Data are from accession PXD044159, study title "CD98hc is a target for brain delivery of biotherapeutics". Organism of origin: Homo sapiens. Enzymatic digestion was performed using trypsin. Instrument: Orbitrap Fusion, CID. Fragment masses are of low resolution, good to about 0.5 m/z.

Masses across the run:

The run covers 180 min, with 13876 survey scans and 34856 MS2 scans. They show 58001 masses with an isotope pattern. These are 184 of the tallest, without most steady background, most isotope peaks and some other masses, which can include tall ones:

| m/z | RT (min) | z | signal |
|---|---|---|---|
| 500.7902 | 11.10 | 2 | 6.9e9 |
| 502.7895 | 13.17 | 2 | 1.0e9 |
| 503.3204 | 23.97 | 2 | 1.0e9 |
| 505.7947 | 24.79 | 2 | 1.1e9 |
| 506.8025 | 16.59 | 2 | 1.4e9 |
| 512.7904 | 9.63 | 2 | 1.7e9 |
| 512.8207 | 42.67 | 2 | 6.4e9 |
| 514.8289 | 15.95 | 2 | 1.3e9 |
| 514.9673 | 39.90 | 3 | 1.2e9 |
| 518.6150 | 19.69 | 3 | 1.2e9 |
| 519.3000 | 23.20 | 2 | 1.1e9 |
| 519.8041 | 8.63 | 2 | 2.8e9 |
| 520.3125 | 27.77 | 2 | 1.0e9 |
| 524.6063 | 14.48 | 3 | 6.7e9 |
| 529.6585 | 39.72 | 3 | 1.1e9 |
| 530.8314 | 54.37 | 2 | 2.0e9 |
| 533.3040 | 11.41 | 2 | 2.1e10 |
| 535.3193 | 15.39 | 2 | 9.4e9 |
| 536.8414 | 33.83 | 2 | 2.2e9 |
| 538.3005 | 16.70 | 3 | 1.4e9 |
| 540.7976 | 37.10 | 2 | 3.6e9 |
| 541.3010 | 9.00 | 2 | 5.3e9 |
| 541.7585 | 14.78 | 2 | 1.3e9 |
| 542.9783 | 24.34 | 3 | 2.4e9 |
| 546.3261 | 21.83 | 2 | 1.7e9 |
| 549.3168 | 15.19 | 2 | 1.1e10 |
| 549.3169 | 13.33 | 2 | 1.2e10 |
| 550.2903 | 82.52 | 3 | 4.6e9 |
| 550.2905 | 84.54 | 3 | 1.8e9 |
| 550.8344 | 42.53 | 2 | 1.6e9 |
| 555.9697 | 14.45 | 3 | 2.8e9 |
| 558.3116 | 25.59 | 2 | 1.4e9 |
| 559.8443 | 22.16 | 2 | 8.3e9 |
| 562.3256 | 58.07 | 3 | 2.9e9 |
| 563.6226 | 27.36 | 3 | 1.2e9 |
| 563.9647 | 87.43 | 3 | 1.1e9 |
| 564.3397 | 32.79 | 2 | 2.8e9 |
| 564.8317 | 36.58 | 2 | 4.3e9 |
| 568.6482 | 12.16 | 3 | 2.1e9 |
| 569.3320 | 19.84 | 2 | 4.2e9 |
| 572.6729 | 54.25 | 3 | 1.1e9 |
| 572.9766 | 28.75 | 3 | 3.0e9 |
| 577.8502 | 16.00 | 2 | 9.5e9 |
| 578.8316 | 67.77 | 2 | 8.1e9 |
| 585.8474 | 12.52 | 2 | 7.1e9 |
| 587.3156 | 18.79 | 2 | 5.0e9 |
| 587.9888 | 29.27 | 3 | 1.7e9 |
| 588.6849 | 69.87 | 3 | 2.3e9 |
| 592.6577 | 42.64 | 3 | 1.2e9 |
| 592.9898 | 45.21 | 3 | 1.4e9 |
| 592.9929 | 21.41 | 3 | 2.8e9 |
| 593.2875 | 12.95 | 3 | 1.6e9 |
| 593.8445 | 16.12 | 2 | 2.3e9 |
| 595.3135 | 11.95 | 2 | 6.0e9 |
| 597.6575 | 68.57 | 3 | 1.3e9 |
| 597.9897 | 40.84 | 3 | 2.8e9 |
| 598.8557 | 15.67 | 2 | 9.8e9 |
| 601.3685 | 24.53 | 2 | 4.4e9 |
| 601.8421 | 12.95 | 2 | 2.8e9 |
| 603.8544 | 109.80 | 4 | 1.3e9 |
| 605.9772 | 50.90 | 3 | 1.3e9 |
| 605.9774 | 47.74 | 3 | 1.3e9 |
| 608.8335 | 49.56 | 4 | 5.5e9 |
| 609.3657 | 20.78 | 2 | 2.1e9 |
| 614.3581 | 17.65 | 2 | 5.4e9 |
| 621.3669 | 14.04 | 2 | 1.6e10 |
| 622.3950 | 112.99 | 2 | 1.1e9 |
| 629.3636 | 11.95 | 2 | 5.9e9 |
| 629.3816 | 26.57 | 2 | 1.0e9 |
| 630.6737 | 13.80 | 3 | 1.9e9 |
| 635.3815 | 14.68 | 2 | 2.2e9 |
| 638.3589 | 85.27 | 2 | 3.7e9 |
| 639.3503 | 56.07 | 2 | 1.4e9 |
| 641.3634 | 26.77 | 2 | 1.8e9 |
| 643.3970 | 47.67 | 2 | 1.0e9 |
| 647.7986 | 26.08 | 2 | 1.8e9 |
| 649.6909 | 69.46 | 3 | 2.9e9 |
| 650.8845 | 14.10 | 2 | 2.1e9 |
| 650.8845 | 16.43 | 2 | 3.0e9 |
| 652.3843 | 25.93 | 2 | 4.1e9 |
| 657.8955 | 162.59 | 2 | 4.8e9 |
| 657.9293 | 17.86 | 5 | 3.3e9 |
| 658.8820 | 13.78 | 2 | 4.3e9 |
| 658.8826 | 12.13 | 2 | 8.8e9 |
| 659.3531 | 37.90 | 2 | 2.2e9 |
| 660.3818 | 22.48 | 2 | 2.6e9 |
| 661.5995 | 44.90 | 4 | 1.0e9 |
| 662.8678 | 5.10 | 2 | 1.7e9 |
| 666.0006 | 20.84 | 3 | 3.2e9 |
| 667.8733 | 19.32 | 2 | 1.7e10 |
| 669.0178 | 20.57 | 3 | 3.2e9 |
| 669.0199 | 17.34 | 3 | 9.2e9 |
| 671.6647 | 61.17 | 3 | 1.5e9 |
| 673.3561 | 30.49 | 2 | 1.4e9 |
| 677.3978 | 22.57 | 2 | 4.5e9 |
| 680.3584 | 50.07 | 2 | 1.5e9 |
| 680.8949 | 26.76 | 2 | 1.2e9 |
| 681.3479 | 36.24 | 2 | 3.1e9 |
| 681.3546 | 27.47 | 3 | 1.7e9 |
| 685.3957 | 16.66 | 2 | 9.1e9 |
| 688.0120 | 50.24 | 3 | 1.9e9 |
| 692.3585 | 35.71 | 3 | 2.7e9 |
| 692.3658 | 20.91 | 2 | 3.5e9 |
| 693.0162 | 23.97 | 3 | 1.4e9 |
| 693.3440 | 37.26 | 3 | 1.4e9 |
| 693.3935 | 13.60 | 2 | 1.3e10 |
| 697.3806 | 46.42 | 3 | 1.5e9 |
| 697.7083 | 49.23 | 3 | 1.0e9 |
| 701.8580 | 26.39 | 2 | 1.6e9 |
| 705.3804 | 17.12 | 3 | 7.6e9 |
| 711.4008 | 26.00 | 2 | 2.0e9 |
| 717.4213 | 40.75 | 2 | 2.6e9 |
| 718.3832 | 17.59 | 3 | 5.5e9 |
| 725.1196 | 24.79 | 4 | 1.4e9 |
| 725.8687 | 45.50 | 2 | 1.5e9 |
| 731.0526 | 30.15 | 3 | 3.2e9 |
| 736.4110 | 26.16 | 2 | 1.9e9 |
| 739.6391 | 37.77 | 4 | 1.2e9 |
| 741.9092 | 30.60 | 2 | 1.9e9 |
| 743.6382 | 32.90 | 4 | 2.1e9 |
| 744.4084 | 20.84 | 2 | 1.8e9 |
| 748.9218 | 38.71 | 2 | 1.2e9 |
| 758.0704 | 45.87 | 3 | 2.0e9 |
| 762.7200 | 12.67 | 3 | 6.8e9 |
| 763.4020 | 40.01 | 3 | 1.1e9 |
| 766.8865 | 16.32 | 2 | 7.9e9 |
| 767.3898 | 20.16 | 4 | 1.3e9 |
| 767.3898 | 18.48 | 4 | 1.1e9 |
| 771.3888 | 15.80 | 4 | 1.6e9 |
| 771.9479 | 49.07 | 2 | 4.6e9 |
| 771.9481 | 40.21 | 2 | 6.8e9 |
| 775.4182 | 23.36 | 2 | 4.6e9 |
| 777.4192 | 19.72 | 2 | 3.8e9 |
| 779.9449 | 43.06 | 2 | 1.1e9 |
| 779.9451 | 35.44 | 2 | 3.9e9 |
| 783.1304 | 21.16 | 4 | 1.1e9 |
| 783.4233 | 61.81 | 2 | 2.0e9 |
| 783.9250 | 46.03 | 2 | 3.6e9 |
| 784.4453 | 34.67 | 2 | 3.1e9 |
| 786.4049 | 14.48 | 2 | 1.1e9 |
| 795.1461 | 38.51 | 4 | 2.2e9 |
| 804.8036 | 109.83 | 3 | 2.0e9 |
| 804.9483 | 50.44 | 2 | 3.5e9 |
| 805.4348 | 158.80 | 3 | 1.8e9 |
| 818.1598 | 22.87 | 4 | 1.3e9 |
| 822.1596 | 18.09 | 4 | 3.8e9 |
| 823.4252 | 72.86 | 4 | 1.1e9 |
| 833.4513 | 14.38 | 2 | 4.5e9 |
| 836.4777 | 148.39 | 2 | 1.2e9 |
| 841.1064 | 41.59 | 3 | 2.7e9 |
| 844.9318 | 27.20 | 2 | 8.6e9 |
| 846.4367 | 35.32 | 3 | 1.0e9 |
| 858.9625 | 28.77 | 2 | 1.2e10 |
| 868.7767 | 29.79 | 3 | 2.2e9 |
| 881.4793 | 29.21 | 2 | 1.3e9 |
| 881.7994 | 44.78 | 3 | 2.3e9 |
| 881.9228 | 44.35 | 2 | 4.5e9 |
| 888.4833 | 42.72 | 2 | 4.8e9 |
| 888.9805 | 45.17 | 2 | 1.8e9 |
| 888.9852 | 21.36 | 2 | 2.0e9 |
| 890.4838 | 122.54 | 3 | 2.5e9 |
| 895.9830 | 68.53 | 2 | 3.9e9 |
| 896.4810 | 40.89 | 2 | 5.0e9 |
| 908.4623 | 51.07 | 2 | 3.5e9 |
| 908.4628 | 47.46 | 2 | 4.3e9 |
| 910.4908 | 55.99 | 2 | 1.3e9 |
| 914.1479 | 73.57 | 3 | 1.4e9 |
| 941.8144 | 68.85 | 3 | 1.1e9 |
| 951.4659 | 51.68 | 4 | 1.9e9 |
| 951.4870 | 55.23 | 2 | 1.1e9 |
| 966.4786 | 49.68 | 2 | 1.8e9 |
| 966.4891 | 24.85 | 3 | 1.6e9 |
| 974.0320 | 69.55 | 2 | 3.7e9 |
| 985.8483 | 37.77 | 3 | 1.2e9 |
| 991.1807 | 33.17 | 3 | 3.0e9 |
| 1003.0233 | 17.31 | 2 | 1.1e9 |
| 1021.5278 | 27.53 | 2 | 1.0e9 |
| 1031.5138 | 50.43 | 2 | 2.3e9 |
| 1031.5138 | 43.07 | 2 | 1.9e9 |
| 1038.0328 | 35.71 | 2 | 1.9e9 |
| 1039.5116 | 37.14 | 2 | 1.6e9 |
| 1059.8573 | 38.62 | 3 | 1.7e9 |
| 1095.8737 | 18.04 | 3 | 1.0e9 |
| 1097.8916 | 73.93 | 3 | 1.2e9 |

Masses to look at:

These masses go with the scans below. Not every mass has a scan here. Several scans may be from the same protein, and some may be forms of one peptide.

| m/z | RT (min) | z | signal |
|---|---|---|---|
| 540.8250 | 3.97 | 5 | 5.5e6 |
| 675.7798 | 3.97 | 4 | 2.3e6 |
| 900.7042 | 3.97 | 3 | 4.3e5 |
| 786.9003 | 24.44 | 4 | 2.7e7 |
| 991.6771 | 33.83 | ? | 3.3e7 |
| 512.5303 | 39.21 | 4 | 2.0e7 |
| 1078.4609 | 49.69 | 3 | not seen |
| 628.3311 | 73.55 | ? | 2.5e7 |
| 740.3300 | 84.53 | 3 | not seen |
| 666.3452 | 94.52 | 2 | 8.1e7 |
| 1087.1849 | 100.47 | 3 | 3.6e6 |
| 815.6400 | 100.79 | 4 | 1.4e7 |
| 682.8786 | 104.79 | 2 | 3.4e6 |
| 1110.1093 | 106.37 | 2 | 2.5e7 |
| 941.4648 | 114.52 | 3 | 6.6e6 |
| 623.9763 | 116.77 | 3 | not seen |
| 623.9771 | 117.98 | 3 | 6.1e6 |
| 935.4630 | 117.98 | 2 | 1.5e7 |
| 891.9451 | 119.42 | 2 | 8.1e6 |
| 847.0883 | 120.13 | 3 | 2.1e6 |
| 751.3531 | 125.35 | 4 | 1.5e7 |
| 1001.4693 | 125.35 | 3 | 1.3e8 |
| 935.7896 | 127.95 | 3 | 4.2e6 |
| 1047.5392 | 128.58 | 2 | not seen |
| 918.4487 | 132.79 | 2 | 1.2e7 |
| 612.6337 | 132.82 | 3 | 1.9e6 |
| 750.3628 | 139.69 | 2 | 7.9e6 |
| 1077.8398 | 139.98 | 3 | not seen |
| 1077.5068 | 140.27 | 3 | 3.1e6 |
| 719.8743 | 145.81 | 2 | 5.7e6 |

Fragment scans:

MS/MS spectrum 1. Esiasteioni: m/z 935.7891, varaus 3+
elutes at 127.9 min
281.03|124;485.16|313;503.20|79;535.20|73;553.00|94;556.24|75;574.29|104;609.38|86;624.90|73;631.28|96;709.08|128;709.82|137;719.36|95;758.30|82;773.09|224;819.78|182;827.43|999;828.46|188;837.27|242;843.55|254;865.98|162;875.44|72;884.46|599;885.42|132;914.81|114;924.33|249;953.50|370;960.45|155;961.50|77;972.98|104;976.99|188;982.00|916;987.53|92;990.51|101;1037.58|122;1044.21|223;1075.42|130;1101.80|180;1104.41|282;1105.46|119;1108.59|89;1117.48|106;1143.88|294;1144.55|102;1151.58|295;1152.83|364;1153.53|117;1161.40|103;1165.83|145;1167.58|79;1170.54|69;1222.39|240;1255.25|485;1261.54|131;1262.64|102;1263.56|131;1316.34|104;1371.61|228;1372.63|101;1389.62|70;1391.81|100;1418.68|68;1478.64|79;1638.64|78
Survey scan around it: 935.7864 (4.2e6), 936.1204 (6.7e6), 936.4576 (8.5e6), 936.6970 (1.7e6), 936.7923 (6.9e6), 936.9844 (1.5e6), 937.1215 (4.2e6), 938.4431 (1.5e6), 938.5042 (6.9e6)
Suggested sequence: [+229.1629]-YTEHSTVGLAQQWDQLDQLGMR (confidence 90%)
Source protein: Spectrin alpha chain, non-erythrocytic 1 (SPTAN1, Q13813)
Matched peaks:
* 719.36 = y6
* 960.45 = y8
* 1075.42 = y9
* 1261.54 = y10
* 631.28 = y10²⁺
* 1389.62 = y11
* 1104.41 = b8
* 553.00 = b8²⁺
* 609.38 = b9²⁺
* 709.08 = b11²⁺
* 773.09 = b12²⁺
* 865.98 = b13²⁺
* 987.53 = b15²⁺
* 1044.21 = b16²⁺
* 1101.80 = b17²⁺
* 1165.83 = b18²⁺
* 1222.39 = b19²⁺
* 1316.34 = b21²⁺
* 961.50 = y8 iso1
* 1105.46 = b8 iso1
* 1262.64 = y10 iso1

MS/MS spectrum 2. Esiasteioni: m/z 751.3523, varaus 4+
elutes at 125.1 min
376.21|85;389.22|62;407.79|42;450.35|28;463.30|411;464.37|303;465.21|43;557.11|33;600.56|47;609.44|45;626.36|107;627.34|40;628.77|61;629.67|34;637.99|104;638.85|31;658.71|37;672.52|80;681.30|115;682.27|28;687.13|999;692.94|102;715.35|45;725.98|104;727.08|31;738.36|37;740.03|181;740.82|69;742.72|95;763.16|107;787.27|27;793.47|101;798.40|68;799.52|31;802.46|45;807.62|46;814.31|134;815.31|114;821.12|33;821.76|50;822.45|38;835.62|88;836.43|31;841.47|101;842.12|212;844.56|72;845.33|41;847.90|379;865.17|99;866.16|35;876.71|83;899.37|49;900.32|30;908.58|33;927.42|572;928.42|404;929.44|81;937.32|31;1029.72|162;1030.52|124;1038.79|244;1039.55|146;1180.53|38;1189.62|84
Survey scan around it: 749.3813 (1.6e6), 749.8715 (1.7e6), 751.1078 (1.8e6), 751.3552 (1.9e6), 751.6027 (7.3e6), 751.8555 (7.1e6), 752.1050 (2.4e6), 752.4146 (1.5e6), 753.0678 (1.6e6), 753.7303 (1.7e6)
Suggested sequence: [+229.1629]-EDGPWIPYQYYSGSC[+57.0215]ENTYSK[+229.1629] (confidence 99%)
Source protein: Laminin subunit gamma-1 (LAMC1, P11047)
Matched peaks:
* 376.21 = y1
* 463.30 = y2
* 626.36 = y3
* 841.47 = y5
* 637.99 = y9²⁺
* 681.30 = y10²⁺
* 763.16 = y11²⁺
* 844.56 = y12²⁺
* 908.58 = y13²⁺
* 1038.79 = y15²⁺
* 814.31 = b5
* 927.42 = b6
* 740.03 = b10²⁺
* 865.17 = b12²⁺
* 627.34 = y3 iso1
* 928.42 = b6 iso1

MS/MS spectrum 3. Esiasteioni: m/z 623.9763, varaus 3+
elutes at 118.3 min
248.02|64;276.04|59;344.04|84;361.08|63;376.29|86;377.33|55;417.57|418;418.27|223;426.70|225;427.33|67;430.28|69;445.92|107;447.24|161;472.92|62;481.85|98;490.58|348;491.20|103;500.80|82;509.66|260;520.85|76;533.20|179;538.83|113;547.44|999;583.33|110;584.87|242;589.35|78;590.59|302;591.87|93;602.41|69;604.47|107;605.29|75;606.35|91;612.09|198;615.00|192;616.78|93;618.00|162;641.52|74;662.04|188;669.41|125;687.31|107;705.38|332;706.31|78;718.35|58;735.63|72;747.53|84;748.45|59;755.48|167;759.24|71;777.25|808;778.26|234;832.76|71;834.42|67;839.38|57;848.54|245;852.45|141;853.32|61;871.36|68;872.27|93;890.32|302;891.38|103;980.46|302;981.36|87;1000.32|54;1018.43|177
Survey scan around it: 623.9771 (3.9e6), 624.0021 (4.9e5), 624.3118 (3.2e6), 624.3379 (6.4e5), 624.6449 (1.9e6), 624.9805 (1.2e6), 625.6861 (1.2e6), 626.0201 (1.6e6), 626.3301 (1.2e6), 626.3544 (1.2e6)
Suggested sequence: [+229.1629]-SISSTFQIDEDGWR (confidence 99%)
Source protein: Laminin subunit gamma-1 (LAMC1, P11047)
Matched peaks:
* 361.08 = y2
* 418.27 = y3
* 533.20 = y4
* 777.25 = y6
* 890.32 = y7
* 445.92 = y7²⁺
* 1018.43 = y8
* 509.66 = y8²⁺
* 583.33 = y9²⁺
* 430.28 = b2
* 705.38 = b5
* 852.45 = b6
* 980.46 = b7
* 490.58 = b7²⁺
* 547.44 = b8²⁺
* 669.41 = b10²⁺
* 755.48 = b12²⁺
* 848.54 = b13²⁺
* 759.24 = y6-H2O
* 500.80 = y8-H2O²⁺
* 687.31 = b5-H2O
* 834.42 = b6-H2O
* 481.85 = b7-H2O²⁺
* 839.38 = b13-H2O²⁺
* 618.00 = prec-H2O³⁺
* 706.31 = b5 iso1
* 778.26 = y6 iso1
* 853.32 = b6 iso1
* 891.38 = y7 iso1
* 981.36 = b7 iso1

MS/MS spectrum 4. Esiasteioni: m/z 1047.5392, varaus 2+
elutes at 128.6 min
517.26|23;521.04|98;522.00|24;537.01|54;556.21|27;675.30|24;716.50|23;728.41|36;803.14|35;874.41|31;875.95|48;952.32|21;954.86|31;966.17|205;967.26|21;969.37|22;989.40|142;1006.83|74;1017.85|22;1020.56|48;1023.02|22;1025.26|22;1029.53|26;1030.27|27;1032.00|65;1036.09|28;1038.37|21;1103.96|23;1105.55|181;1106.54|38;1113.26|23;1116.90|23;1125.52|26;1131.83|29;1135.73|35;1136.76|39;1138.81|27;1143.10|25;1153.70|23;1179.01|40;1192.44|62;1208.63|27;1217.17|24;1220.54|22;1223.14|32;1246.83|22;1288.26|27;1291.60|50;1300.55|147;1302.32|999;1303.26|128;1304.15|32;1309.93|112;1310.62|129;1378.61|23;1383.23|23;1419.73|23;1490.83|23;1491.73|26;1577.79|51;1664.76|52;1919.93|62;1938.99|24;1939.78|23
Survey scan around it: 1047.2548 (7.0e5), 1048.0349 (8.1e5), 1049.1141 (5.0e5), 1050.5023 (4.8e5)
Suggested sequence: [+229.1629]-SLSSAQADFNQLAELDR (confidence 99%)
Source protein: Spectrin alpha chain, non-erythrocytic 1 (SPTAN1, Q13813)
Matched peaks:
* 716.50 = y6
* 1105.55 = y9
* 1220.54 = y10
* 1291.60 = y11
* 1419.73 = y12
* 1490.83 = y13
* 1577.79 = y14
* 1664.76 = y15
* 517.26 = b3
* 675.30 = b5
* 874.41 = b7
* 989.40 = b8
* 1378.61 = b11
* 1491.73 = b12
* 1919.93 = b16
* 1106.54 = y9 iso1

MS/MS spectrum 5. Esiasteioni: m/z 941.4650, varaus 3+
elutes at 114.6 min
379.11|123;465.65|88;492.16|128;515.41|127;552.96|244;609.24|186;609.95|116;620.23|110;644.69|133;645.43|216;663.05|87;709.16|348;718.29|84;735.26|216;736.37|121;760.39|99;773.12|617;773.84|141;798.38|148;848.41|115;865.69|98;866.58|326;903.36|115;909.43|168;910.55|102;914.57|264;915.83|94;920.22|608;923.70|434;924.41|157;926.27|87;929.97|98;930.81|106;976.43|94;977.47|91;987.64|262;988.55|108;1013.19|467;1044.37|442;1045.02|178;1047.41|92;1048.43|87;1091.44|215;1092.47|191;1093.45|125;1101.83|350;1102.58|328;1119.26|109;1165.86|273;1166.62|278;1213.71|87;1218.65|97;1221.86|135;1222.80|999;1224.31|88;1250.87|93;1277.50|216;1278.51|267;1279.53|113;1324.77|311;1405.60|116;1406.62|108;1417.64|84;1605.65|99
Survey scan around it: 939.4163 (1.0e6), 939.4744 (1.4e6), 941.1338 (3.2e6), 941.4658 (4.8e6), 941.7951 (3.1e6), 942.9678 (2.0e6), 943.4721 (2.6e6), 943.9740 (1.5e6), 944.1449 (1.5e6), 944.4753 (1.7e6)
Compared with scan 1, this peptide measures about 17.03 Da heavier. Shared peaks include scan 1's b8²⁺, b9²⁺, b11²⁺, b12²⁺, b16²⁺, b17²⁺, b18²⁺ and b19²⁺. Shifted by that mass, divided by the ion's charge: scan 1's b21²⁺ to 1324.77.
Suggested sequence: [+229.1629]-YTEHSTVGLAQ[+0.9840]QWDQLDQLGM[+15.9949]R (confidence 55%); else [+229.1629]-YTEHSTVGLAQQ[+0.9840]WDQLDQLGM[+15.9949]R (confidence 15%); else [+229.1629]-YTEHSTVGLAQQWDQ[+0.9840]LDQLGM[+15.9949]R (confidence 10%)
Same sequence; the site is what is uncertain.
Source protein: Spectrin alpha chain, non-erythrocytic 1 (SPTAN1, Q13813), if the peptide is right
Matched peaks (best match):
* 379.11 = y3
* 492.16 = y4
* 620.23 = y5
* 735.26 = y6
* 848.41 = y7
* 976.43 = y8
* 1091.44 = y9
* 1277.50 = y10
* 1405.60 = y11
* 1605.65 = y13
* 760.39 = b4
* 1047.41 = b7
* 552.96 = b8²⁺
* 609.24 = b9²⁺
* 644.69 = b10²⁺
* 1417.64 = b11
* 709.16 = b11²⁺
* 773.12 = b12²⁺
* 866.58 = b13²⁺
* 923.70 = b14²⁺
* 1044.37 = b16²⁺
* 1101.83 = b17²⁺
* 1165.86 = b18²⁺
* 1222.80 = b19²⁺
* 1324.77 = b21²⁺
* 718.29 = y6-NH3
* 1213.71 = b19-H2O²⁺
* 736.37 = y6 iso1
* 1406.62 = y11 iso1

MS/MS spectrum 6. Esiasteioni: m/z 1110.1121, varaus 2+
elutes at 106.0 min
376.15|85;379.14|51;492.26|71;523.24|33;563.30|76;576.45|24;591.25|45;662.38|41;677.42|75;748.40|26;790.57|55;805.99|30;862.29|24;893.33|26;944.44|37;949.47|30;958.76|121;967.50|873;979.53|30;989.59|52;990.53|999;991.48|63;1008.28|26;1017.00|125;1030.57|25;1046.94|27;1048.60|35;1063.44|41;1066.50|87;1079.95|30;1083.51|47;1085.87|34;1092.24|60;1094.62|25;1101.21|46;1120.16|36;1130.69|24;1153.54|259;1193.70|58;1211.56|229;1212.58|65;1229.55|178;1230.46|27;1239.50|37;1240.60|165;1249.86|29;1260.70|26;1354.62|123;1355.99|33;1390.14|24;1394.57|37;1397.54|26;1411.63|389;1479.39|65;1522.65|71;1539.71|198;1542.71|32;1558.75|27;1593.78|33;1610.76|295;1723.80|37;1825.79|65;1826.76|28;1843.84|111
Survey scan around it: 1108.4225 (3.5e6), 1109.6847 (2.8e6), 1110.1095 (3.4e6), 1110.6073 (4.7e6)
Suggested sequence: VSVPLIAQGNSYPSETTVK[+229.1629] (confidence 99%)
Source protein: Laminin subunit gamma-1 (LAMC1, P11047)
Matched peaks:
* 376.15 = y1
* 576.45 = y3
* 677.42 = y4
* 893.33 = y6
* 990.53 = y7
* 1153.54 = y8
* 1240.60 = y9
* 1354.62 = y10
* 1411.63 = y11
* 1539.71 = y12
* 1610.76 = y13
* 805.99 = y13²⁺
* 1723.80 = y14
* 862.29 = y14²⁺
* 967.50 = y16²⁺
* 1017.00 = y17²⁺
* 979.53 = b10
* 1066.50 = b11
* 1229.55 = b12
* 1542.71 = b15
* 1843.84 = b18
* 1394.57 = y11-NH3
* 1522.65 = y12-NH3
* 1593.78 = y13-NH3
* 591.25 = b6-H2O
* 662.38 = b7-H2O
* 1048.60 = b11-H2O
* 1211.56 = b12-H2O
* 1825.79 = b18-H2O
* 1101.21 = prec-H2O²⁺
* 991.48 = y7 iso1
* 1230.46 = b12 iso1

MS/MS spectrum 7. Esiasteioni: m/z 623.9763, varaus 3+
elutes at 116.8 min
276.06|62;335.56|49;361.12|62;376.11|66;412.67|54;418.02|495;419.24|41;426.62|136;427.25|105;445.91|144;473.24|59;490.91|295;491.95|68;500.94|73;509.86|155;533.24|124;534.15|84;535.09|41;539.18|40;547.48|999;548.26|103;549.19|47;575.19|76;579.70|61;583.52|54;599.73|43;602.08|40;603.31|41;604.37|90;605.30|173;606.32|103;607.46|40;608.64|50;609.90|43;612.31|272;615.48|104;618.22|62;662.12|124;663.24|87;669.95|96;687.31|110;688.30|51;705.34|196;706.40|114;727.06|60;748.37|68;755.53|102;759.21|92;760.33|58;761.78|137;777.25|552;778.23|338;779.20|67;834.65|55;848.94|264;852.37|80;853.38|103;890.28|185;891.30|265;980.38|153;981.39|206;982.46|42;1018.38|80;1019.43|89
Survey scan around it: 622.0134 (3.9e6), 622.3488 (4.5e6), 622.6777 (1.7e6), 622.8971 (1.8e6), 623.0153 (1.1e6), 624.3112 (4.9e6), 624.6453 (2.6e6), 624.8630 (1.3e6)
The same precursor as scan 3, but 2 min earlier. The peaks in common include that scan's y2, y3, y4, y6, y7, y7²⁺, y8 and y8²⁺.
Suggested sequence: [+229.1629]-SISSTFQIDEDGWR (confidence 99%)
Source protein: Laminin subunit gamma-1 (LAMC1, P11047)
Matched peaks:
* 361.12 = y2
* 418.02 = y3
* 533.24 = y4
* 662.12 = y5
* 777.25 = y6
* 890.28 = y7
* 445.91 = y7²⁺
* 1018.38 = y8
* 509.86 = y8²⁺
* 705.34 = b5
* 852.37 = b6
* 980.38 = b7
* 490.91 = b7²⁺
* 547.48 = b8²⁺
* 755.53 = b12²⁺
* 759.21 = y6-H2O
* 687.31 = b5-H2O
* 688.30 = b5-H2O iso1
* 706.40 = b5 iso1
* 760.33 = y6-H2O iso1
* 778.23 = y6 iso1

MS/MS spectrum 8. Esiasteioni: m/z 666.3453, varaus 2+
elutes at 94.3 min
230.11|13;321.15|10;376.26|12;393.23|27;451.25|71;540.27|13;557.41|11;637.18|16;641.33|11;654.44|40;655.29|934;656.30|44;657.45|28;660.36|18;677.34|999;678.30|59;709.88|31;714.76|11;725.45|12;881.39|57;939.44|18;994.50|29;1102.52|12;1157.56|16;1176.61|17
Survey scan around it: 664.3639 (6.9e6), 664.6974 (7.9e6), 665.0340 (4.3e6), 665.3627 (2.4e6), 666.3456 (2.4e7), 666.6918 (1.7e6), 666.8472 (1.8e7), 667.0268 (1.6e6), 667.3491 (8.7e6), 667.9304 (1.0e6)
Suggested sequence: [+229.1629]-YFDPELYR (confidence 99%)
Source protein: Laminin subunit gamma-1 (LAMC1, P11047)
Matched peaks:
* 451.25 = y3
* 677.34 = y5
* 393.23 = b1
* 540.27 = b2
* 655.29 = b3
* 881.39 = b5
* 994.50 = b6
* 1157.56 = b7
* 656.30 = b3 iso1
* 678.30 = y5 iso1

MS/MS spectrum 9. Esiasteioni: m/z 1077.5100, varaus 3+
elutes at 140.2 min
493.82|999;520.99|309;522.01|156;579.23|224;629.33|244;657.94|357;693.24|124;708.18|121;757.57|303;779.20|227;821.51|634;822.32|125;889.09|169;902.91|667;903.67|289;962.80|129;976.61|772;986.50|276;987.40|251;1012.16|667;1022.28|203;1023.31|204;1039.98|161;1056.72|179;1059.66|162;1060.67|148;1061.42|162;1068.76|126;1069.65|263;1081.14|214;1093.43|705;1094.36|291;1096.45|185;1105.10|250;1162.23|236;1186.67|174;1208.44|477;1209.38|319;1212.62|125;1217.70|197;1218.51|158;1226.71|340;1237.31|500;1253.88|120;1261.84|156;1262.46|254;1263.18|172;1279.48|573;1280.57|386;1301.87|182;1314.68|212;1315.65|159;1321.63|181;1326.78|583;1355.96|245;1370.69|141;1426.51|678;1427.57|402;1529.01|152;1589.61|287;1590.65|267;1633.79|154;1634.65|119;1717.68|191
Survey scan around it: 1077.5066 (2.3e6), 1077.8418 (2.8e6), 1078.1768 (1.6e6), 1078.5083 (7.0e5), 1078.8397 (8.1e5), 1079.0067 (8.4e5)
Suggested sequence: [+229.1629]-RQDLEDSLQAQQYFADANEAESWMR (confidence 99%)
Source protein: Spectrin alpha chain, non-erythrocytic 1 (SPTAN1, Q13813)
Matched peaks:
* 579.23 = y4
* 708.18 = y5
* 779.20 = y6
* 1022.28 = y8
* 1093.43 = y9
* 1208.44 = y10
* 1279.48 = y11
* 1426.51 = y12
* 1589.61 = y13
* 1717.68 = y14
* 1023.31 = y17²⁺
* 1301.87 = y22²⁺
* 629.33 = b3
* 986.50 = b6
* 493.82 = b6²⁺
* 1186.67 = b8
* 1314.68 = b9
* 657.94 = b9²⁺
* 693.24 = b10²⁺
* 757.57 = b11²⁺
* 821.51 = b12²⁺
* 902.91 = b13²⁺
* 976.61 = b14²⁺
* 1012.16 = b15²⁺
* 1069.65 = b16²⁺
* 1105.10 = b17²⁺
* 1162.23 = b18²⁺
* 1226.71 = b19²⁺
* 1326.78 = b21²⁺
* 1529.01 = b24²⁺
* 1217.70 = b19-H2O²⁺
* 1096.45 = b17-NH3²⁺ or b17-H2O²⁺
* 1262.46 = y11-NH3 or b20²⁺
* 1094.36 = y9 iso1
* 1209.38 = y10 iso1
* 1280.57 = y11 iso1
* 1315.65 = b9 iso1
* 1427.57 = y12 iso1
* 1590.65 = y13 iso1

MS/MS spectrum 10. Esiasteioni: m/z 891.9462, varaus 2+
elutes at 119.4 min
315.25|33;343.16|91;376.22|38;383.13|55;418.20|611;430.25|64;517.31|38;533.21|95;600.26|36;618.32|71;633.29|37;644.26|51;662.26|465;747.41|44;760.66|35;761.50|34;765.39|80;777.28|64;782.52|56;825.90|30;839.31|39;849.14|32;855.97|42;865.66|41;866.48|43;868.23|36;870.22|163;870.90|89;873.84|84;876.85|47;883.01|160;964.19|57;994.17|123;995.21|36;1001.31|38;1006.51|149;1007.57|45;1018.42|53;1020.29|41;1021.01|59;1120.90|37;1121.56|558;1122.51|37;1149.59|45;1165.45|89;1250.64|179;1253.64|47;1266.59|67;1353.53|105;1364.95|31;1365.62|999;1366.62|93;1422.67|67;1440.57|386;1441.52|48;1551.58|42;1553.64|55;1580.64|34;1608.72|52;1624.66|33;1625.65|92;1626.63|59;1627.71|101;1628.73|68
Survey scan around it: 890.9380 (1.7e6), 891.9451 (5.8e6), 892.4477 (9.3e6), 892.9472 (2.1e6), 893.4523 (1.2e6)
Compared with scan 3, the neutral mass is about 87.03 Da lighter. Shared peaks include scan 3's y3, y4, y6 and y8. Moved by the same mass: that scan's b5 to 618.32 (b4 here), b6 to 765.39 (b5 here).
Suggested sequence: [+229.1629]-ISSTFQIDEDGWR (confidence 99%)
Source protein: Laminin subunit gamma-1 (LAMC1, P11047)
Matched peaks:
* 418.20 = y3
* 533.21 = y4
* 662.26 = y5
* 777.28 = y6
* 1018.42 = y8
* 1165.45 = y9
* 1266.59 = y10
* 1353.53 = y11
* 1440.57 = y12
* 430.25 = b2
* 517.31 = b3
* 618.32 = b4
* 765.39 = b5
* 1006.51 = b7
* 1121.56 = b8
* 1250.64 = b9
* 1365.62 = b10
* 1608.72 = b12
* 644.26 = y5-H2O
* 1001.31 = y8-NH3
* 600.26 = b4-H2O
* 747.41 = b5-H2O
* 315.25 = a1
* 343.16 = b1 or y2-H2O
* 883.01 = prec-H2O²⁺
* 1007.57 = b7 iso1
* 1122.51 = b8 iso1
* 1366.62 = b10 iso1
* 1441.52 = y12 iso1

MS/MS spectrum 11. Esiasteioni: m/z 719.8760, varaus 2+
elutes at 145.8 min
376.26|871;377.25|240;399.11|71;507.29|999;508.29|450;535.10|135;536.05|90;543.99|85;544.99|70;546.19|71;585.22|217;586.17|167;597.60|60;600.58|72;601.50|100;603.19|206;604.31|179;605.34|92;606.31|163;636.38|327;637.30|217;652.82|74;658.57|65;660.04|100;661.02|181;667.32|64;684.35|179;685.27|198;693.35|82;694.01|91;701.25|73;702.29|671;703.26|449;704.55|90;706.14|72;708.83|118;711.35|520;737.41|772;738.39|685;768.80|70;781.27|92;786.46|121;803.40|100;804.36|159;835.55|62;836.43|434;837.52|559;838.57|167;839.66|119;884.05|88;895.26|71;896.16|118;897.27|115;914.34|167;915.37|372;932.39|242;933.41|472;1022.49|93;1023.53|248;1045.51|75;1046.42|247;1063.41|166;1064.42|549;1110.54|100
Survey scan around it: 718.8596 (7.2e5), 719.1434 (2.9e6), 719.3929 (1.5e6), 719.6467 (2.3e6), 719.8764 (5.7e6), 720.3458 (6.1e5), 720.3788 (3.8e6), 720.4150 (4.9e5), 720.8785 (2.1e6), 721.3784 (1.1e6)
Suggested sequence: DLTSWVTEMK[+229.1629] (confidence 99%)
Source protein: Spectrin alpha chain, non-erythrocytic 1 (SPTAN1, Q13813)
Matched peaks:
* 376.26 = y1
* 507.29 = y2
* 636.38 = y3
* 737.41 = y4
* 836.43 = y5
* 1022.49 = y6
* 603.19 = b5
* 702.29 = b6
* 803.40 = b7
* 932.39 = b8
* 1063.41 = b9
* 399.11 = b4-H2O
* 585.22 = b5-H2O
* 684.35 = b6-H2O
* 914.34 = b8-H2O
* 1045.51 = b9-H2O
* 377.25 = y1 iso1
* 508.29 = y2 iso1

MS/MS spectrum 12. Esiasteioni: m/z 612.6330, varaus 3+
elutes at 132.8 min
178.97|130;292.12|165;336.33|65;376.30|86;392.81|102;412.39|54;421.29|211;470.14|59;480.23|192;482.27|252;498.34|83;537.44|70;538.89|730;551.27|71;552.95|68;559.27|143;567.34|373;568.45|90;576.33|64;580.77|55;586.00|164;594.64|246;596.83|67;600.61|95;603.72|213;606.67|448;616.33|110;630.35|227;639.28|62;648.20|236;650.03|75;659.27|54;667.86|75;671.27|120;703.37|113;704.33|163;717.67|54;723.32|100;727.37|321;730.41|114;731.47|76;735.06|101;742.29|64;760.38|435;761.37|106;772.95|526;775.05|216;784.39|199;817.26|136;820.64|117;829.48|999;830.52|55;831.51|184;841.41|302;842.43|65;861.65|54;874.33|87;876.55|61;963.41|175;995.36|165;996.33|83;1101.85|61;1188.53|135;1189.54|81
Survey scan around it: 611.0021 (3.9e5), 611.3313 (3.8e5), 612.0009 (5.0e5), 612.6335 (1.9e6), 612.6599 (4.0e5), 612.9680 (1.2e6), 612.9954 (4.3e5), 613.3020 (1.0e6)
Suggested sequence: [+229.1629]-ETPNLGPYSPC[+57.0215]VLC[+57.0215] (confidence 99%)
Source protein: Laminin subunit gamma-1 (LAMC1, P11047)
Matched peaks:
* 178.97 = y1
* 292.12 = y2
* 648.20 = y5
* 995.36 = y8
* 671.27 = b4
* 784.39 = b5
* 392.81 = b5²⁺
* 841.41 = b6
* 1188.53 = b9
* 594.64 = b9²⁺
* 723.32 = b11²⁺
* 772.95 = b12²⁺
* 829.48 = b13²⁺
* 586.00 = b9-H2O²⁺
* 606.67 = prec-H2O³⁺
* 842.43 = b6 iso1
* 996.33 = y8 iso1
* 1189.54 = b9 iso1

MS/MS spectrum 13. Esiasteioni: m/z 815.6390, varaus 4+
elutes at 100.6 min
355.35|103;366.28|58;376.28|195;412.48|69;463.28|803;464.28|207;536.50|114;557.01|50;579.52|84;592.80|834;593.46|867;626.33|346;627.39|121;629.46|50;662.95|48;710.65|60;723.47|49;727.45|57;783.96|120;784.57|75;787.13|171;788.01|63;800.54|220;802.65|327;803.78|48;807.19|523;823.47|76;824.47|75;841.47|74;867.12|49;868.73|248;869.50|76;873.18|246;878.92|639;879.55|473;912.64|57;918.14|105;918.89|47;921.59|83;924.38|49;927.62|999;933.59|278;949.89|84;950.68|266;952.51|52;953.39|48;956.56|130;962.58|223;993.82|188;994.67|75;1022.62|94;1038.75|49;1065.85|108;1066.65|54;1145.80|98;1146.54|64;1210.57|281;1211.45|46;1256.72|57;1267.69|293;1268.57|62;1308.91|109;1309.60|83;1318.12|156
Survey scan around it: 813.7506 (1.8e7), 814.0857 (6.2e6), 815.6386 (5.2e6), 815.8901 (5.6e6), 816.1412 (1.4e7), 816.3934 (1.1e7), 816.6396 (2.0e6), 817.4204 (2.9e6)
Compared with scan 2, this peptide measures about 257.15 Da heavier. Recurring here: that scan's y1, y2, y3, y5 and y15²⁺. Moved by the same mass, divided by the ion's charge: scan 2's b10²⁺ to 868.73 (b12²⁺ here), b12²⁺ to 993.82 (b14²⁺ here).
Suggested sequence: [+229.1629]-TREDGPWIPYQYYSGSC[+57.0215]ENTYSK[+229.1629] (confidence 99%)
Source protein: Laminin subunit gamma-1 (LAMC1, P11047)
Matched peaks:
* 376.28 = y1
* 463.28 = y2
* 626.33 = y3
* 727.45 = y4
* 841.47 = y5
* 1038.75 = y15²⁺
* 366.28 = b4²⁺
* 536.50 = b7²⁺
* 592.80 = b8²⁺
* 787.13 = b11²⁺
* 868.73 = b12²⁺
* 949.89 = b13²⁺
* 993.82 = b14²⁺
* 1065.85 = b16²⁺
* 1145.80 = b17²⁺
* 823.47 = y5-H2O
* 952.51 = y6-H2O
* 1308.91 = b20-H2O²⁺ or b20-NH3²⁺
* 464.28 = y2 iso1
* 627.39 = y3 iso1

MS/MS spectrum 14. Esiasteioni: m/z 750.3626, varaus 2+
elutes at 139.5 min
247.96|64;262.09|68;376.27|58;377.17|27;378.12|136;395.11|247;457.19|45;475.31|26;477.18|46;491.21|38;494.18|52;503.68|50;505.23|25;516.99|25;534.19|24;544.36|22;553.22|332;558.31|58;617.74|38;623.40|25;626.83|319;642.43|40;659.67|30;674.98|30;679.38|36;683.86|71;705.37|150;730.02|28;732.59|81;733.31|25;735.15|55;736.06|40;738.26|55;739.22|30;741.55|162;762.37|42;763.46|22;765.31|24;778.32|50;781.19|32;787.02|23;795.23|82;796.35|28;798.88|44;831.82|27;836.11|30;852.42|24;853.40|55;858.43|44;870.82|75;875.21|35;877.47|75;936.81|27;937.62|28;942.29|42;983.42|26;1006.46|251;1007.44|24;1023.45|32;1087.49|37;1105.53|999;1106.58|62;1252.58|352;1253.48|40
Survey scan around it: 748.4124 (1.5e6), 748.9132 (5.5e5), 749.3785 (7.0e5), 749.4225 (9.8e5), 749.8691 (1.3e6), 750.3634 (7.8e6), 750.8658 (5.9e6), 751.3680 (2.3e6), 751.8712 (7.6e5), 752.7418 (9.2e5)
Suggested sequence: [+229.1629]-LNTFGDEVFND (confidence 99%)
Source protein: Laminin subunit gamma-1 (LAMC1, P11047)
Matched peaks:
* 247.96 = y2
* 395.11 = y3
* 494.18 = y4
* 738.26 = y6
* 795.23 = y7
* 942.29 = y8
* 457.19 = b2
* 558.31 = b3
* 705.37 = b4
* 762.37 = b5
* 877.47 = b6
* 1006.46 = b7
* 1105.53 = b8
* 1252.58 = b9
* 378.12 = y3-NH3
* 477.18 = y4-NH3
* 778.32 = y7-NH3
* 1087.49 = b8-H2O
* 741.55 = prec-H2O²⁺
* 739.22 = y6 iso1
* 763.46 = b5 iso1
* 796.35 = y7 iso1
* 1007.44 = b7 iso1
* 1106.58 = b8 iso1
* 1253.48 = b9 iso1

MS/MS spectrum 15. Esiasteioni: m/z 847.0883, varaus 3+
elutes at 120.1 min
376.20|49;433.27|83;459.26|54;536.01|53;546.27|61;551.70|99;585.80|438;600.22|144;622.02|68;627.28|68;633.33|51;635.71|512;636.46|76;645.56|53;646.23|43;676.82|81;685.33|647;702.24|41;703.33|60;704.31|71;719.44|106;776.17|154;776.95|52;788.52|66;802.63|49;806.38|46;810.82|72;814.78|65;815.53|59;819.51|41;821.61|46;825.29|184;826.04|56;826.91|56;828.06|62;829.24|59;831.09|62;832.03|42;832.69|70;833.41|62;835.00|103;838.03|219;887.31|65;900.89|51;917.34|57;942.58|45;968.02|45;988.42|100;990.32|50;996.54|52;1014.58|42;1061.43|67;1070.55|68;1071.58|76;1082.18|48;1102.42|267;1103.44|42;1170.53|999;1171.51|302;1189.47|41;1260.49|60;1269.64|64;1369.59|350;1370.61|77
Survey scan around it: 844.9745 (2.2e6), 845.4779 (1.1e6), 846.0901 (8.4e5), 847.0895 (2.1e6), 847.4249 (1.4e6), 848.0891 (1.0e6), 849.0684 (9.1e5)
Suggested sequence: [+229.1629]-GNAGDC[+57.0215]LANPAVPWGQGVEIER (confidence 90%)
Source protein: Glutamate receptor 2 (GRIA2, P42262)
Matched peaks:
* 546.27 = y4
* 702.24 = y6
* 887.31 = y8
* 1170.53 = y10
* 585.80 = y10²⁺
* 1269.64 = y11
* 719.44 = y13²⁺
* 917.34 = b7
* 988.42 = b8
* 1102.42 = b9
* 551.70 = b9²⁺
* 600.22 = b10²⁺
* 1369.59 = b12
* 685.33 = b12²⁺
* 635.71 = b11²⁺ or y11²⁺
* 676.82 = b12-H2O²⁺ or b12-NH3²⁺
* 776.17 = y14²⁺ or a6
* 1103.44 = b9 iso1
* 1171.51 = y10 iso1
* 1370.61 = b12 iso1

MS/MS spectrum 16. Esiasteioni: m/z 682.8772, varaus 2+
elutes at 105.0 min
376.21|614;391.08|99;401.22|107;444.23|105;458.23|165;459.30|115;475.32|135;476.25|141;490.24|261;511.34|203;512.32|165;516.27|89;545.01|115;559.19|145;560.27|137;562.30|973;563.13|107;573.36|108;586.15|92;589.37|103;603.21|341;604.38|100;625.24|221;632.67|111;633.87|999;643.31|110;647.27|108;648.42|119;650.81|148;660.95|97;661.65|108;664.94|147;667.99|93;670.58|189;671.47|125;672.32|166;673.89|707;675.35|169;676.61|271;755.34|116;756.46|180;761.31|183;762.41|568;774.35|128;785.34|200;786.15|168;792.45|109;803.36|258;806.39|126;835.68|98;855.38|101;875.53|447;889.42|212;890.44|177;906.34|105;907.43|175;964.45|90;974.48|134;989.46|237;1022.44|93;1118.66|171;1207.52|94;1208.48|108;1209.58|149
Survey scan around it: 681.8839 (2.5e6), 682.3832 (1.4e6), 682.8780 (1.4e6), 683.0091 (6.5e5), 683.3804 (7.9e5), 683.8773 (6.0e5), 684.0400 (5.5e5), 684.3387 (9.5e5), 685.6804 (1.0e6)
Suggested sequence: M[+15.9949]NEVISLWK[+229.1629] (confidence 99%)
Source protein: Spectrin alpha chain, non-erythrocytic 1 (SPTAN1, Q13813)
Matched peaks:
* 376.21 = y1
* 562.30 = y2
* 675.35 = y3
* 762.41 = y4
* 875.53 = y5
* 974.48 = y6
* 391.08 = b3
* 490.24 = b4
* 603.21 = b5
* 803.36 = b7
* 989.46 = b8
* 672.32 = b6-H2O
* 785.34 = b7-H2O
* 673.89 = prec-H2O²⁺
* 563.13 = y2 iso1
* 604.38 = b5 iso1

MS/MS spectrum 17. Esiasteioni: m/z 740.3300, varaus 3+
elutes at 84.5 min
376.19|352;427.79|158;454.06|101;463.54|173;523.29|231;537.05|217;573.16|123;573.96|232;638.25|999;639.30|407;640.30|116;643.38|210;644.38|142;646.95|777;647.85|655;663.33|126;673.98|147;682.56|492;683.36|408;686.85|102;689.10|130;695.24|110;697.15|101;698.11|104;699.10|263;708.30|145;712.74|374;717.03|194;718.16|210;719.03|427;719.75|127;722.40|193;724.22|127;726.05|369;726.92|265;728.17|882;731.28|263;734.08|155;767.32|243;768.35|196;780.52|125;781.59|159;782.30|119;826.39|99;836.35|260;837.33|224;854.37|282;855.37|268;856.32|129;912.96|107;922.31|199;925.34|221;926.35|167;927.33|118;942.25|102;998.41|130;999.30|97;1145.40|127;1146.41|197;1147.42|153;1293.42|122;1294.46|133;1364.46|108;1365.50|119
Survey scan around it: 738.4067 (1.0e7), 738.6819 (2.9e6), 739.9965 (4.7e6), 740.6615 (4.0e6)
Suggested sequence: [+229.1629]-C[+57.0215]LC[+57.0215]YDGFM[+15.9949]ASMDM[+15.9949]K[+229.1629] (confidence 95%)
Source protein: Fibrillin-2 (FBN2, P35556)
Matched peaks:
* 376.19 = y1
* 523.29 = y2
* 638.25 = y3
* 697.15 = y10²⁺
* 663.33 = b3
* 826.39 = b4
* 998.41 = b6
* 1145.40 = b7
* 573.16 = b7²⁺
* 646.95 = b8²⁺
* 682.56 = b9²⁺
* 726.05 = b10²⁺
* 922.31 = b13²⁺
* 782.30 = b11-H2O²⁺
* 639.30 = y3 iso1
* 999.30 = b6 iso1

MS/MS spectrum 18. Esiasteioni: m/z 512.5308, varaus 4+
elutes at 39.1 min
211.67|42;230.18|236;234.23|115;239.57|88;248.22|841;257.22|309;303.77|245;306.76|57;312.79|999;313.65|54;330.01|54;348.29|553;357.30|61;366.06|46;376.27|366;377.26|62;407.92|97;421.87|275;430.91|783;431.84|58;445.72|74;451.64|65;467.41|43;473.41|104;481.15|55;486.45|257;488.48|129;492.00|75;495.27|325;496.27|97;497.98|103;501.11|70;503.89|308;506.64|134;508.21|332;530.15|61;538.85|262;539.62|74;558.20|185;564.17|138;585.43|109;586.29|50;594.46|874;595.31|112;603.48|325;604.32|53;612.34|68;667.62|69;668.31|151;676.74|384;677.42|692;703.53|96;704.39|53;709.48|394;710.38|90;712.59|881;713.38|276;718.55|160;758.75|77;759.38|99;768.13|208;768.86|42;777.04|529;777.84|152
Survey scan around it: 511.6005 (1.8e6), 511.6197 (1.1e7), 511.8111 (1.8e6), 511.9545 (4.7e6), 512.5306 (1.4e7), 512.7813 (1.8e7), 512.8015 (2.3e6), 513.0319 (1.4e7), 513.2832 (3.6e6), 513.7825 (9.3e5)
Suggested sequence: K[+229.1629]HEAFETDFTVHK[+229.1629] (confidence 95%)
Source protein: Spectrin alpha chain, non-erythrocytic 1 (SPTAN1, Q13813)
Matched peaks:
* 376.27 = y1
* 257.22 = y2²⁺
* 612.34 = y3
* 306.76 = y3²⁺
* 357.30 = y4²⁺
* 430.91 = y5²⁺
* 488.48 = y6²⁺
* 538.85 = y7²⁺
* 603.48 = y8²⁺
* 676.74 = y9²⁺
* 712.59 = y10²⁺
* 777.04 = y11²⁺
* 564.17 = y12³⁺
* 495.27 = b2
* 248.22 = b2²⁺
* 312.79 = b3²⁺
* 348.29 = b4²⁺
* 421.87 = b5²⁺
* 486.45 = b6²⁺
* 594.46 = b8²⁺
* 718.55 = b10²⁺
* 585.43 = b8-H2O²⁺
* 467.41 = a2
* 768.13 = b11²⁺ or y11-H2O²⁺
* 508.21 = prec-H2O⁴⁺
* 377.26 = y1 iso1
* 496.27 = b2 iso1

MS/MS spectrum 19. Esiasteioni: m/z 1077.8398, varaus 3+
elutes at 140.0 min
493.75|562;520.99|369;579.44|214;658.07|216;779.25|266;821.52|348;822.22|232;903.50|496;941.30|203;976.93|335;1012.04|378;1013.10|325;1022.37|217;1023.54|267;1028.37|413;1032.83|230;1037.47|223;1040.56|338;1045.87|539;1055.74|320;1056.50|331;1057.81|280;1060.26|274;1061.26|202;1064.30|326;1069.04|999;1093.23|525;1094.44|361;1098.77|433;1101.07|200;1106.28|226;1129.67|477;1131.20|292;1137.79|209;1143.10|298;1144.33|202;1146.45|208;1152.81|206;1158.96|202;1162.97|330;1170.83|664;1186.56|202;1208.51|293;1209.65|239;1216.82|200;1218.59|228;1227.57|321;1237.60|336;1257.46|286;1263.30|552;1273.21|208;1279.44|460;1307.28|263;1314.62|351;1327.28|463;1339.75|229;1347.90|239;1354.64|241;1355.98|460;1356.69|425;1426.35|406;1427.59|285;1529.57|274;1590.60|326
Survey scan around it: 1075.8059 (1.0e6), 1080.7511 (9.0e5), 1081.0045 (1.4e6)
Suggested sequence: [+229.1629]-RQDLEDSLQAQQYFADANEAESWMR at M+1 (confidence 40%); else [+229.1629]-RQDLEDSLQAQ[+0.9840]QYFADANEAESWMR (confidence 10%); else [+229.1629]-RQDLEDSLQAQQ[+0.9840]YFADANEAESWMR (confidence 10%); else [+229.1629]-RQDLEDSLQAQQYFADAN[+0.9840]EAESWMR (confidence 10%)
Source protein: Spectrin alpha chain, non-erythrocytic 1 (SPTAN1, Q13813), if the peptide is right
Matched peaks (best match):
* 779.25 = y6
* 1022.37 = y8
* 1093.23 = y9
* 1208.51 = y10
* 1279.44 = y11
* 1426.35 = y12
* 493.75 = b6²⁺
* 1186.56 = b8
* 1314.62 = b9
* 658.07 = b9²⁺
* 821.52 = b12²⁺
* 976.93 = b14²⁺
* 1012.04 = b15²⁺
* 1209.65 = y10 iso1

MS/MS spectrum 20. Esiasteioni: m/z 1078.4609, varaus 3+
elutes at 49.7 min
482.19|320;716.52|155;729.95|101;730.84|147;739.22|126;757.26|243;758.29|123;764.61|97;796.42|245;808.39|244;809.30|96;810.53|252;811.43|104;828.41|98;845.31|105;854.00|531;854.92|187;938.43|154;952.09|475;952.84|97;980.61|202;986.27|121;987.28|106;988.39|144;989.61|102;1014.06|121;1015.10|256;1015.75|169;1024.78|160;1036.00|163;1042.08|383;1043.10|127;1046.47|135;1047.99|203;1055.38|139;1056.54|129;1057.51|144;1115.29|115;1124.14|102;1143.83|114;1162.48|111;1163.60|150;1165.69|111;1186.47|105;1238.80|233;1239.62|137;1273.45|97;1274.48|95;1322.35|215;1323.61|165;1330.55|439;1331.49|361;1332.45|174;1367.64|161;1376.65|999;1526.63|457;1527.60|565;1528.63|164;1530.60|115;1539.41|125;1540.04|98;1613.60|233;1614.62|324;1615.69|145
Suggested sequence: [+229.1629]-LGNNEAC[+57.0215]SSC[+57.0215]HC[+57.0215]SPVGSLSTQC[+57.0215]DSYGR at M+1 (confidence 40%); else [+229.1629]-LGN[+0.9840]NEAC[+57.0215]SSC[+57.0215]HC[+57.0215]SPVGSLSTQC[+57.0215]DSYGR (confidence 20%); else [+229.1629]-LGNN[+0.9840]EAC[+57.0215]SSC[+57.0215]HC[+57.0215]SPVGSLSTQC[+57.0215]DSYGR (confidence 15%)
Source protein: Laminin subunit gamma-1 (LAMC1, P11047), if the peptide is right
Matched peaks (best match):
* 482.19 = y4
* 757.26 = y6
* 986.27 = y8
* 1186.47 = y10
* 1273.45 = y11
* 1330.55 = y12
* 1526.63 = y14
* 1613.60 = y15
* 1036.00 = y18²⁺
* 828.41 = b6
* 988.39 = b7
* 1162.48 = b9
* 854.00 = b13²⁺
* 952.09 = b15²⁺
* 980.61 = b16²⁺
* 1124.14 = b19²⁺
* 739.22 = y6-H2O
* 1055.38 = y9-H2O
* 1057.51 = b8-H2O
* 1015.10 = b17-H2O²⁺
* 1165.69 = b20-H2O²⁺
* 1238.80 = b21²⁺ or y22²⁺
* 758.29 = y6 iso1
* 1274.48 = y11 iso1
* 1331.49 = y12 iso1

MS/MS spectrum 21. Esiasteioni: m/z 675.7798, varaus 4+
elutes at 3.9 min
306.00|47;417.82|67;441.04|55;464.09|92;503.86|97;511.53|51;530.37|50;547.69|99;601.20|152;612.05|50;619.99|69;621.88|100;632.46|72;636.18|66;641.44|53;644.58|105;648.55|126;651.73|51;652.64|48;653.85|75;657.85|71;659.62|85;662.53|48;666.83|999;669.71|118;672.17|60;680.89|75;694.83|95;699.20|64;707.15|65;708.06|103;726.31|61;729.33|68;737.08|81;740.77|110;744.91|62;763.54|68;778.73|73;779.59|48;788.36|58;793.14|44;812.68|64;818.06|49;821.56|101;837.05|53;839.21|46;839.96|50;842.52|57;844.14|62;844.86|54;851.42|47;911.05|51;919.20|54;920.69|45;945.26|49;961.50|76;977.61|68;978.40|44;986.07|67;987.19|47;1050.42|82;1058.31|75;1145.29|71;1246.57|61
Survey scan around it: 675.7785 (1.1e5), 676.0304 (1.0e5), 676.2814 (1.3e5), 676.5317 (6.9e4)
Suggested sequence: [+229.1629]-STGHGGHC[+57.0215]TNC[+57.0215]QDNTDGAHC[+57.0215]ER (confidence 99%)
Source protein: Laminin subunit gamma-1 (LAMC1, P11047)
Matched peaks:
* 464.09 = y3
* 601.20 = y4
* 672.17 = y5
* 729.33 = y6
* 945.26 = y8
* 651.73 = y11²⁺
* 726.31 = b6
* 821.56 = b13²⁺
* 1050.42 = b18²⁺

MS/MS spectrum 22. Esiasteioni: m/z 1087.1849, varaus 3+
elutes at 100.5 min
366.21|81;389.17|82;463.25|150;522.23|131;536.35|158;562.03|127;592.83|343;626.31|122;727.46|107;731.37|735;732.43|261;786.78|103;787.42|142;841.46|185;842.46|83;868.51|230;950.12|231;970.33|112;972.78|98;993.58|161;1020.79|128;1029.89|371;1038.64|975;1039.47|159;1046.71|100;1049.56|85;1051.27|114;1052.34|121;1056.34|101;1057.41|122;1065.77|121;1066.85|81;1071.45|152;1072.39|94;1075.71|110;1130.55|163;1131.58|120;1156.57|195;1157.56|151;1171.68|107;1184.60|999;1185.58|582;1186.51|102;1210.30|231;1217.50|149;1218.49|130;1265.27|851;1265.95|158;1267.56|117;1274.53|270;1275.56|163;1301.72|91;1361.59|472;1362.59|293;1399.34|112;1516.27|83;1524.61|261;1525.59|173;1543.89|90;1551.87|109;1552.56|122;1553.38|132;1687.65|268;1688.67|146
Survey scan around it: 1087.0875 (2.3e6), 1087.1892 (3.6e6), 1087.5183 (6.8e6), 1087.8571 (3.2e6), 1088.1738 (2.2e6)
Same neutral mass as scan 13, in a different charge state and at about the same time. Recurring here: that scan's b13²⁺, b14²⁺, b16²⁺, y2, y3, y4, y5 and y15²⁺.
Suggested sequence: [+229.1629]-TREDGPWIPYQYYSGSC[+57.0215]ENTYSK[+229.1629] (confidence 99%)
Source protein: Laminin subunit gamma-1 (LAMC1, P11047)
Matched peaks:
* 463.25 = y2
* 626.31 = y3
* 727.46 = y4
* 841.46 = y5
* 970.33 = y6
* 1130.55 = y7
* 1217.50 = y8
* 1274.53 = y9
* 1361.59 = y10
* 1524.61 = y11
* 1687.65 = y12
* 1038.64 = y15²⁺
* 1265.27 = y19²⁺
* 731.37 = b4
* 366.21 = b4²⁺
* 1071.45 = b7
* 536.35 = b7²⁺
* 1184.60 = b8
* 592.83 = b8²⁺
* 786.78 = b11²⁺
* 868.51 = b12²⁺
* 950.12 = b13²⁺
* 993.58 = b14²⁺
* 1065.77 = b16²⁺
* 1210.30 = b18²⁺
* 1267.56 = b19²⁺
* 1399.34 = b21²⁺
* 1156.57 = a8
* 1029.89 = y15-H2O²⁺ or y15-NH3²⁺
* 732.43 = b4 iso1
* 842.46 = y5 iso1
* 1072.39 = b7 iso1
* 1131.58 = y7 iso1
* 1185.58 = b8 iso1
* 1218.49 = y8 iso1
* 1275.56 = y9 iso1
* 1362.59 = y10 iso1
* 1525.59 = y11 iso1
* 1688.67 = y12 iso1

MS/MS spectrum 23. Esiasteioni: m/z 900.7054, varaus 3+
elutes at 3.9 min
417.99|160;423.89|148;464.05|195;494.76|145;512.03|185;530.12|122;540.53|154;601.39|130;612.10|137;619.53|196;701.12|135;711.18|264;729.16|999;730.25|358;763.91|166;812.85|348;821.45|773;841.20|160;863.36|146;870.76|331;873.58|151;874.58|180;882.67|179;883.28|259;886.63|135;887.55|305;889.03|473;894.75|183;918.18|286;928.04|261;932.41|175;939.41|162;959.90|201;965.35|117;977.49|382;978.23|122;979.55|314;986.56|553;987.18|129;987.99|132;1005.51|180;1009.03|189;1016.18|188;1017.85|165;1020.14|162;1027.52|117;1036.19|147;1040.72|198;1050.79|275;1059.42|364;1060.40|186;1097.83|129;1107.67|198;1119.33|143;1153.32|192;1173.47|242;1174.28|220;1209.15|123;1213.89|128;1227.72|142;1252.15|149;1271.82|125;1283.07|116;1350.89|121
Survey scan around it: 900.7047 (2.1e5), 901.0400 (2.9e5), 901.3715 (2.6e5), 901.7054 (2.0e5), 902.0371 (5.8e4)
Same neutral mass as scan 21, in a different charge state and at about the same time. Recurring here: scan 21's b13²⁺, b18²⁺, y3 and y6.
Suggested sequence: [+229.1629]-STGHGGHC[+57.0215]TNC[+57.0215]QDNTDGAHC[+57.0215]ER (confidence 99%)
Source protein: Laminin subunit gamma-1 (LAMC1, P11047)
Matched peaks:
* 464.05 = y3
* 729.16 = y6
* 1059.42 = y9
* 530.12 = y9²⁺
* 987.99 = y16²⁺
* 1016.18 = y17²⁺
* 417.99 = b2
* 612.10 = b4
* 863.36 = b7
* 763.91 = b12²⁺
* 821.45 = b13²⁺
* 986.56 = b16²⁺
* 1050.79 = b18²⁺
* 1119.33 = b19²⁺
* 711.18 = y6-H2O
* 977.49 = b16-H2O²⁺
* 894.75 = prec-H2O³⁺
* 730.25 = y6 iso1
* 1060.40 = y9 iso1

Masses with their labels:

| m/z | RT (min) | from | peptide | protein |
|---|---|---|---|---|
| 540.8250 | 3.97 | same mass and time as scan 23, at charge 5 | [+229.1629]-STGHGGHC[+57.0215]TNC[+57.0215]QDNTDGAHC[+57.0215]ER | LAMC1 |
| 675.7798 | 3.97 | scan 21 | [+229.1629]-STGHGGHC[+57.0215]TNC[+57.0215]QDNTDGAHC[+57.0215]ER | LAMC1 |
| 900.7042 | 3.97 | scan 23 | [+229.1629]-STGHGGHC[+57.0215]TNC[+57.0215]QDNTDGAHC[+57.0215]ER | LAMC1 |
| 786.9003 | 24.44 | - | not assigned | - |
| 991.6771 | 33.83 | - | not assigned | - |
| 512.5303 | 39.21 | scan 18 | K[+229.1629]HEAFETDFTVHK[+229.1629] | SPTAN1 |
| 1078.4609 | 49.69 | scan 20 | [+229.1629]-LGNNEAC[+57.0215]SSC[+57.0215]HC[+57.0215]SPVGSLSTQC[+57.0215]DSYGR at M+1 (only a guess) | LAMC1, if the peptide is right |
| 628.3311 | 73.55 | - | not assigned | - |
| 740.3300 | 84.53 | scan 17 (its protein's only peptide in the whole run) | [+229.1629]-C[+57.0215]LC[+57.0215]YDGFM[+15.9949]ASMDM[+15.9949]K[+229.1629] | FBN2 (rests on one peptide) |
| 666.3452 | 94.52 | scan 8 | [+229.1629]-YFDPELYR | LAMC1 |
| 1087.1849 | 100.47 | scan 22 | [+229.1629]-TREDGPWIPYQYYSGSC[+57.0215]ENTYSK[+229.1629] | LAMC1 |
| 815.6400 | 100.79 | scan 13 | [+229.1629]-TREDGPWIPYQYYSGSC[+57.0215]ENTYSK[+229.1629] | LAMC1 |
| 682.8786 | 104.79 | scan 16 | M[+15.9949]NEVISLWK[+229.1629] | SPTAN1 |
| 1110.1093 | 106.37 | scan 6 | VSVPLIAQGNSYPSETTVK[+229.1629] | LAMC1 |
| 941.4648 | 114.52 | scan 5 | [+229.1629]-YTEHSTVGLAQ[+0.9840]QWDQLDQLGM[+15.9949]R (uncertain) | SPTAN1, if the peptide is right |
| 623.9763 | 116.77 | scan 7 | [+229.1629]-SISSTFQIDEDGWR | LAMC1 |
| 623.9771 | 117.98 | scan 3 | [+229.1629]-SISSTFQIDEDGWR | LAMC1 |
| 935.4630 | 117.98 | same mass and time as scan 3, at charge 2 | [+229.1629]-SISSTFQIDEDGWR | LAMC1 |
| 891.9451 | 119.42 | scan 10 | [+229.1629]-ISSTFQIDEDGWR | LAMC1 |
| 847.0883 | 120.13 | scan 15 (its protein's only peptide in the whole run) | [+229.1629]-GNAGDC[+57.0215]LANPAVPWGQGVEIER | GRIA2 (rests on one peptide) |
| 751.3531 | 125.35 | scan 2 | [+229.1629]-EDGPWIPYQYYSGSC[+57.0215]ENTYSK[+229.1629] | LAMC1 |
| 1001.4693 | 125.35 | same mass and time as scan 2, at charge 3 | [+229.1629]-EDGPWIPYQYYSGSC[+57.0215]ENTYSK[+229.1629] | LAMC1 |
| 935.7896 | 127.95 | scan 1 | [+229.1629]-YTEHSTVGLAQQWDQLDQLGMR | SPTAN1 |
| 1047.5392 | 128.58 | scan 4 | [+229.1629]-SLSSAQADFNQLAELDR | SPTAN1 |
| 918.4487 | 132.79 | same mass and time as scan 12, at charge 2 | [+229.1629]-ETPNLGPYSPC[+57.0215]VLC[+57.0215] | LAMC1 |
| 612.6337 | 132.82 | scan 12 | [+229.1629]-ETPNLGPYSPC[+57.0215]VLC[+57.0215] | LAMC1 |
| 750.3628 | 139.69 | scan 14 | [+229.1629]-LNTFGDEVFND | LAMC1 |
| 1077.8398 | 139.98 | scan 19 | [+229.1629]-RQDLEDSLQAQQYFADANEAESWMR at M+1 (only a guess) | SPTAN1, if the peptide is right |
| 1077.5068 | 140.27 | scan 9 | [+229.1629]-RQDLEDSLQAQQYFADANEAESWMR | SPTAN1 |
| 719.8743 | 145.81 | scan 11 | DLTSWVTEMK[+229.1629] | SPTAN1 |

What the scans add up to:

- Scans 1, 4, 9, 11, 16 and 18: 6 peptides of Spectrin alpha chain, non-erythrocytic 1 (SPTAN1, Q13813). These scans cover residues 372-381, 653-661, 883-907, 1911-1923, 2139-2155 and 2282-2303 of its 2472 residues. Scans 5 and 19 may belong here too.
- Scans 2, 3, 6, 7, 8, 10, 12, 13, 14, 21, 22 and 23: 9 peptides of Laminin subunit gamma-1 (LAMC1, P11047). These scans cover residues 166-188, 256-266, 352-381, 514-527, 604-622 and 711-724 of its 1609 residues. Scan 20 may belong here too.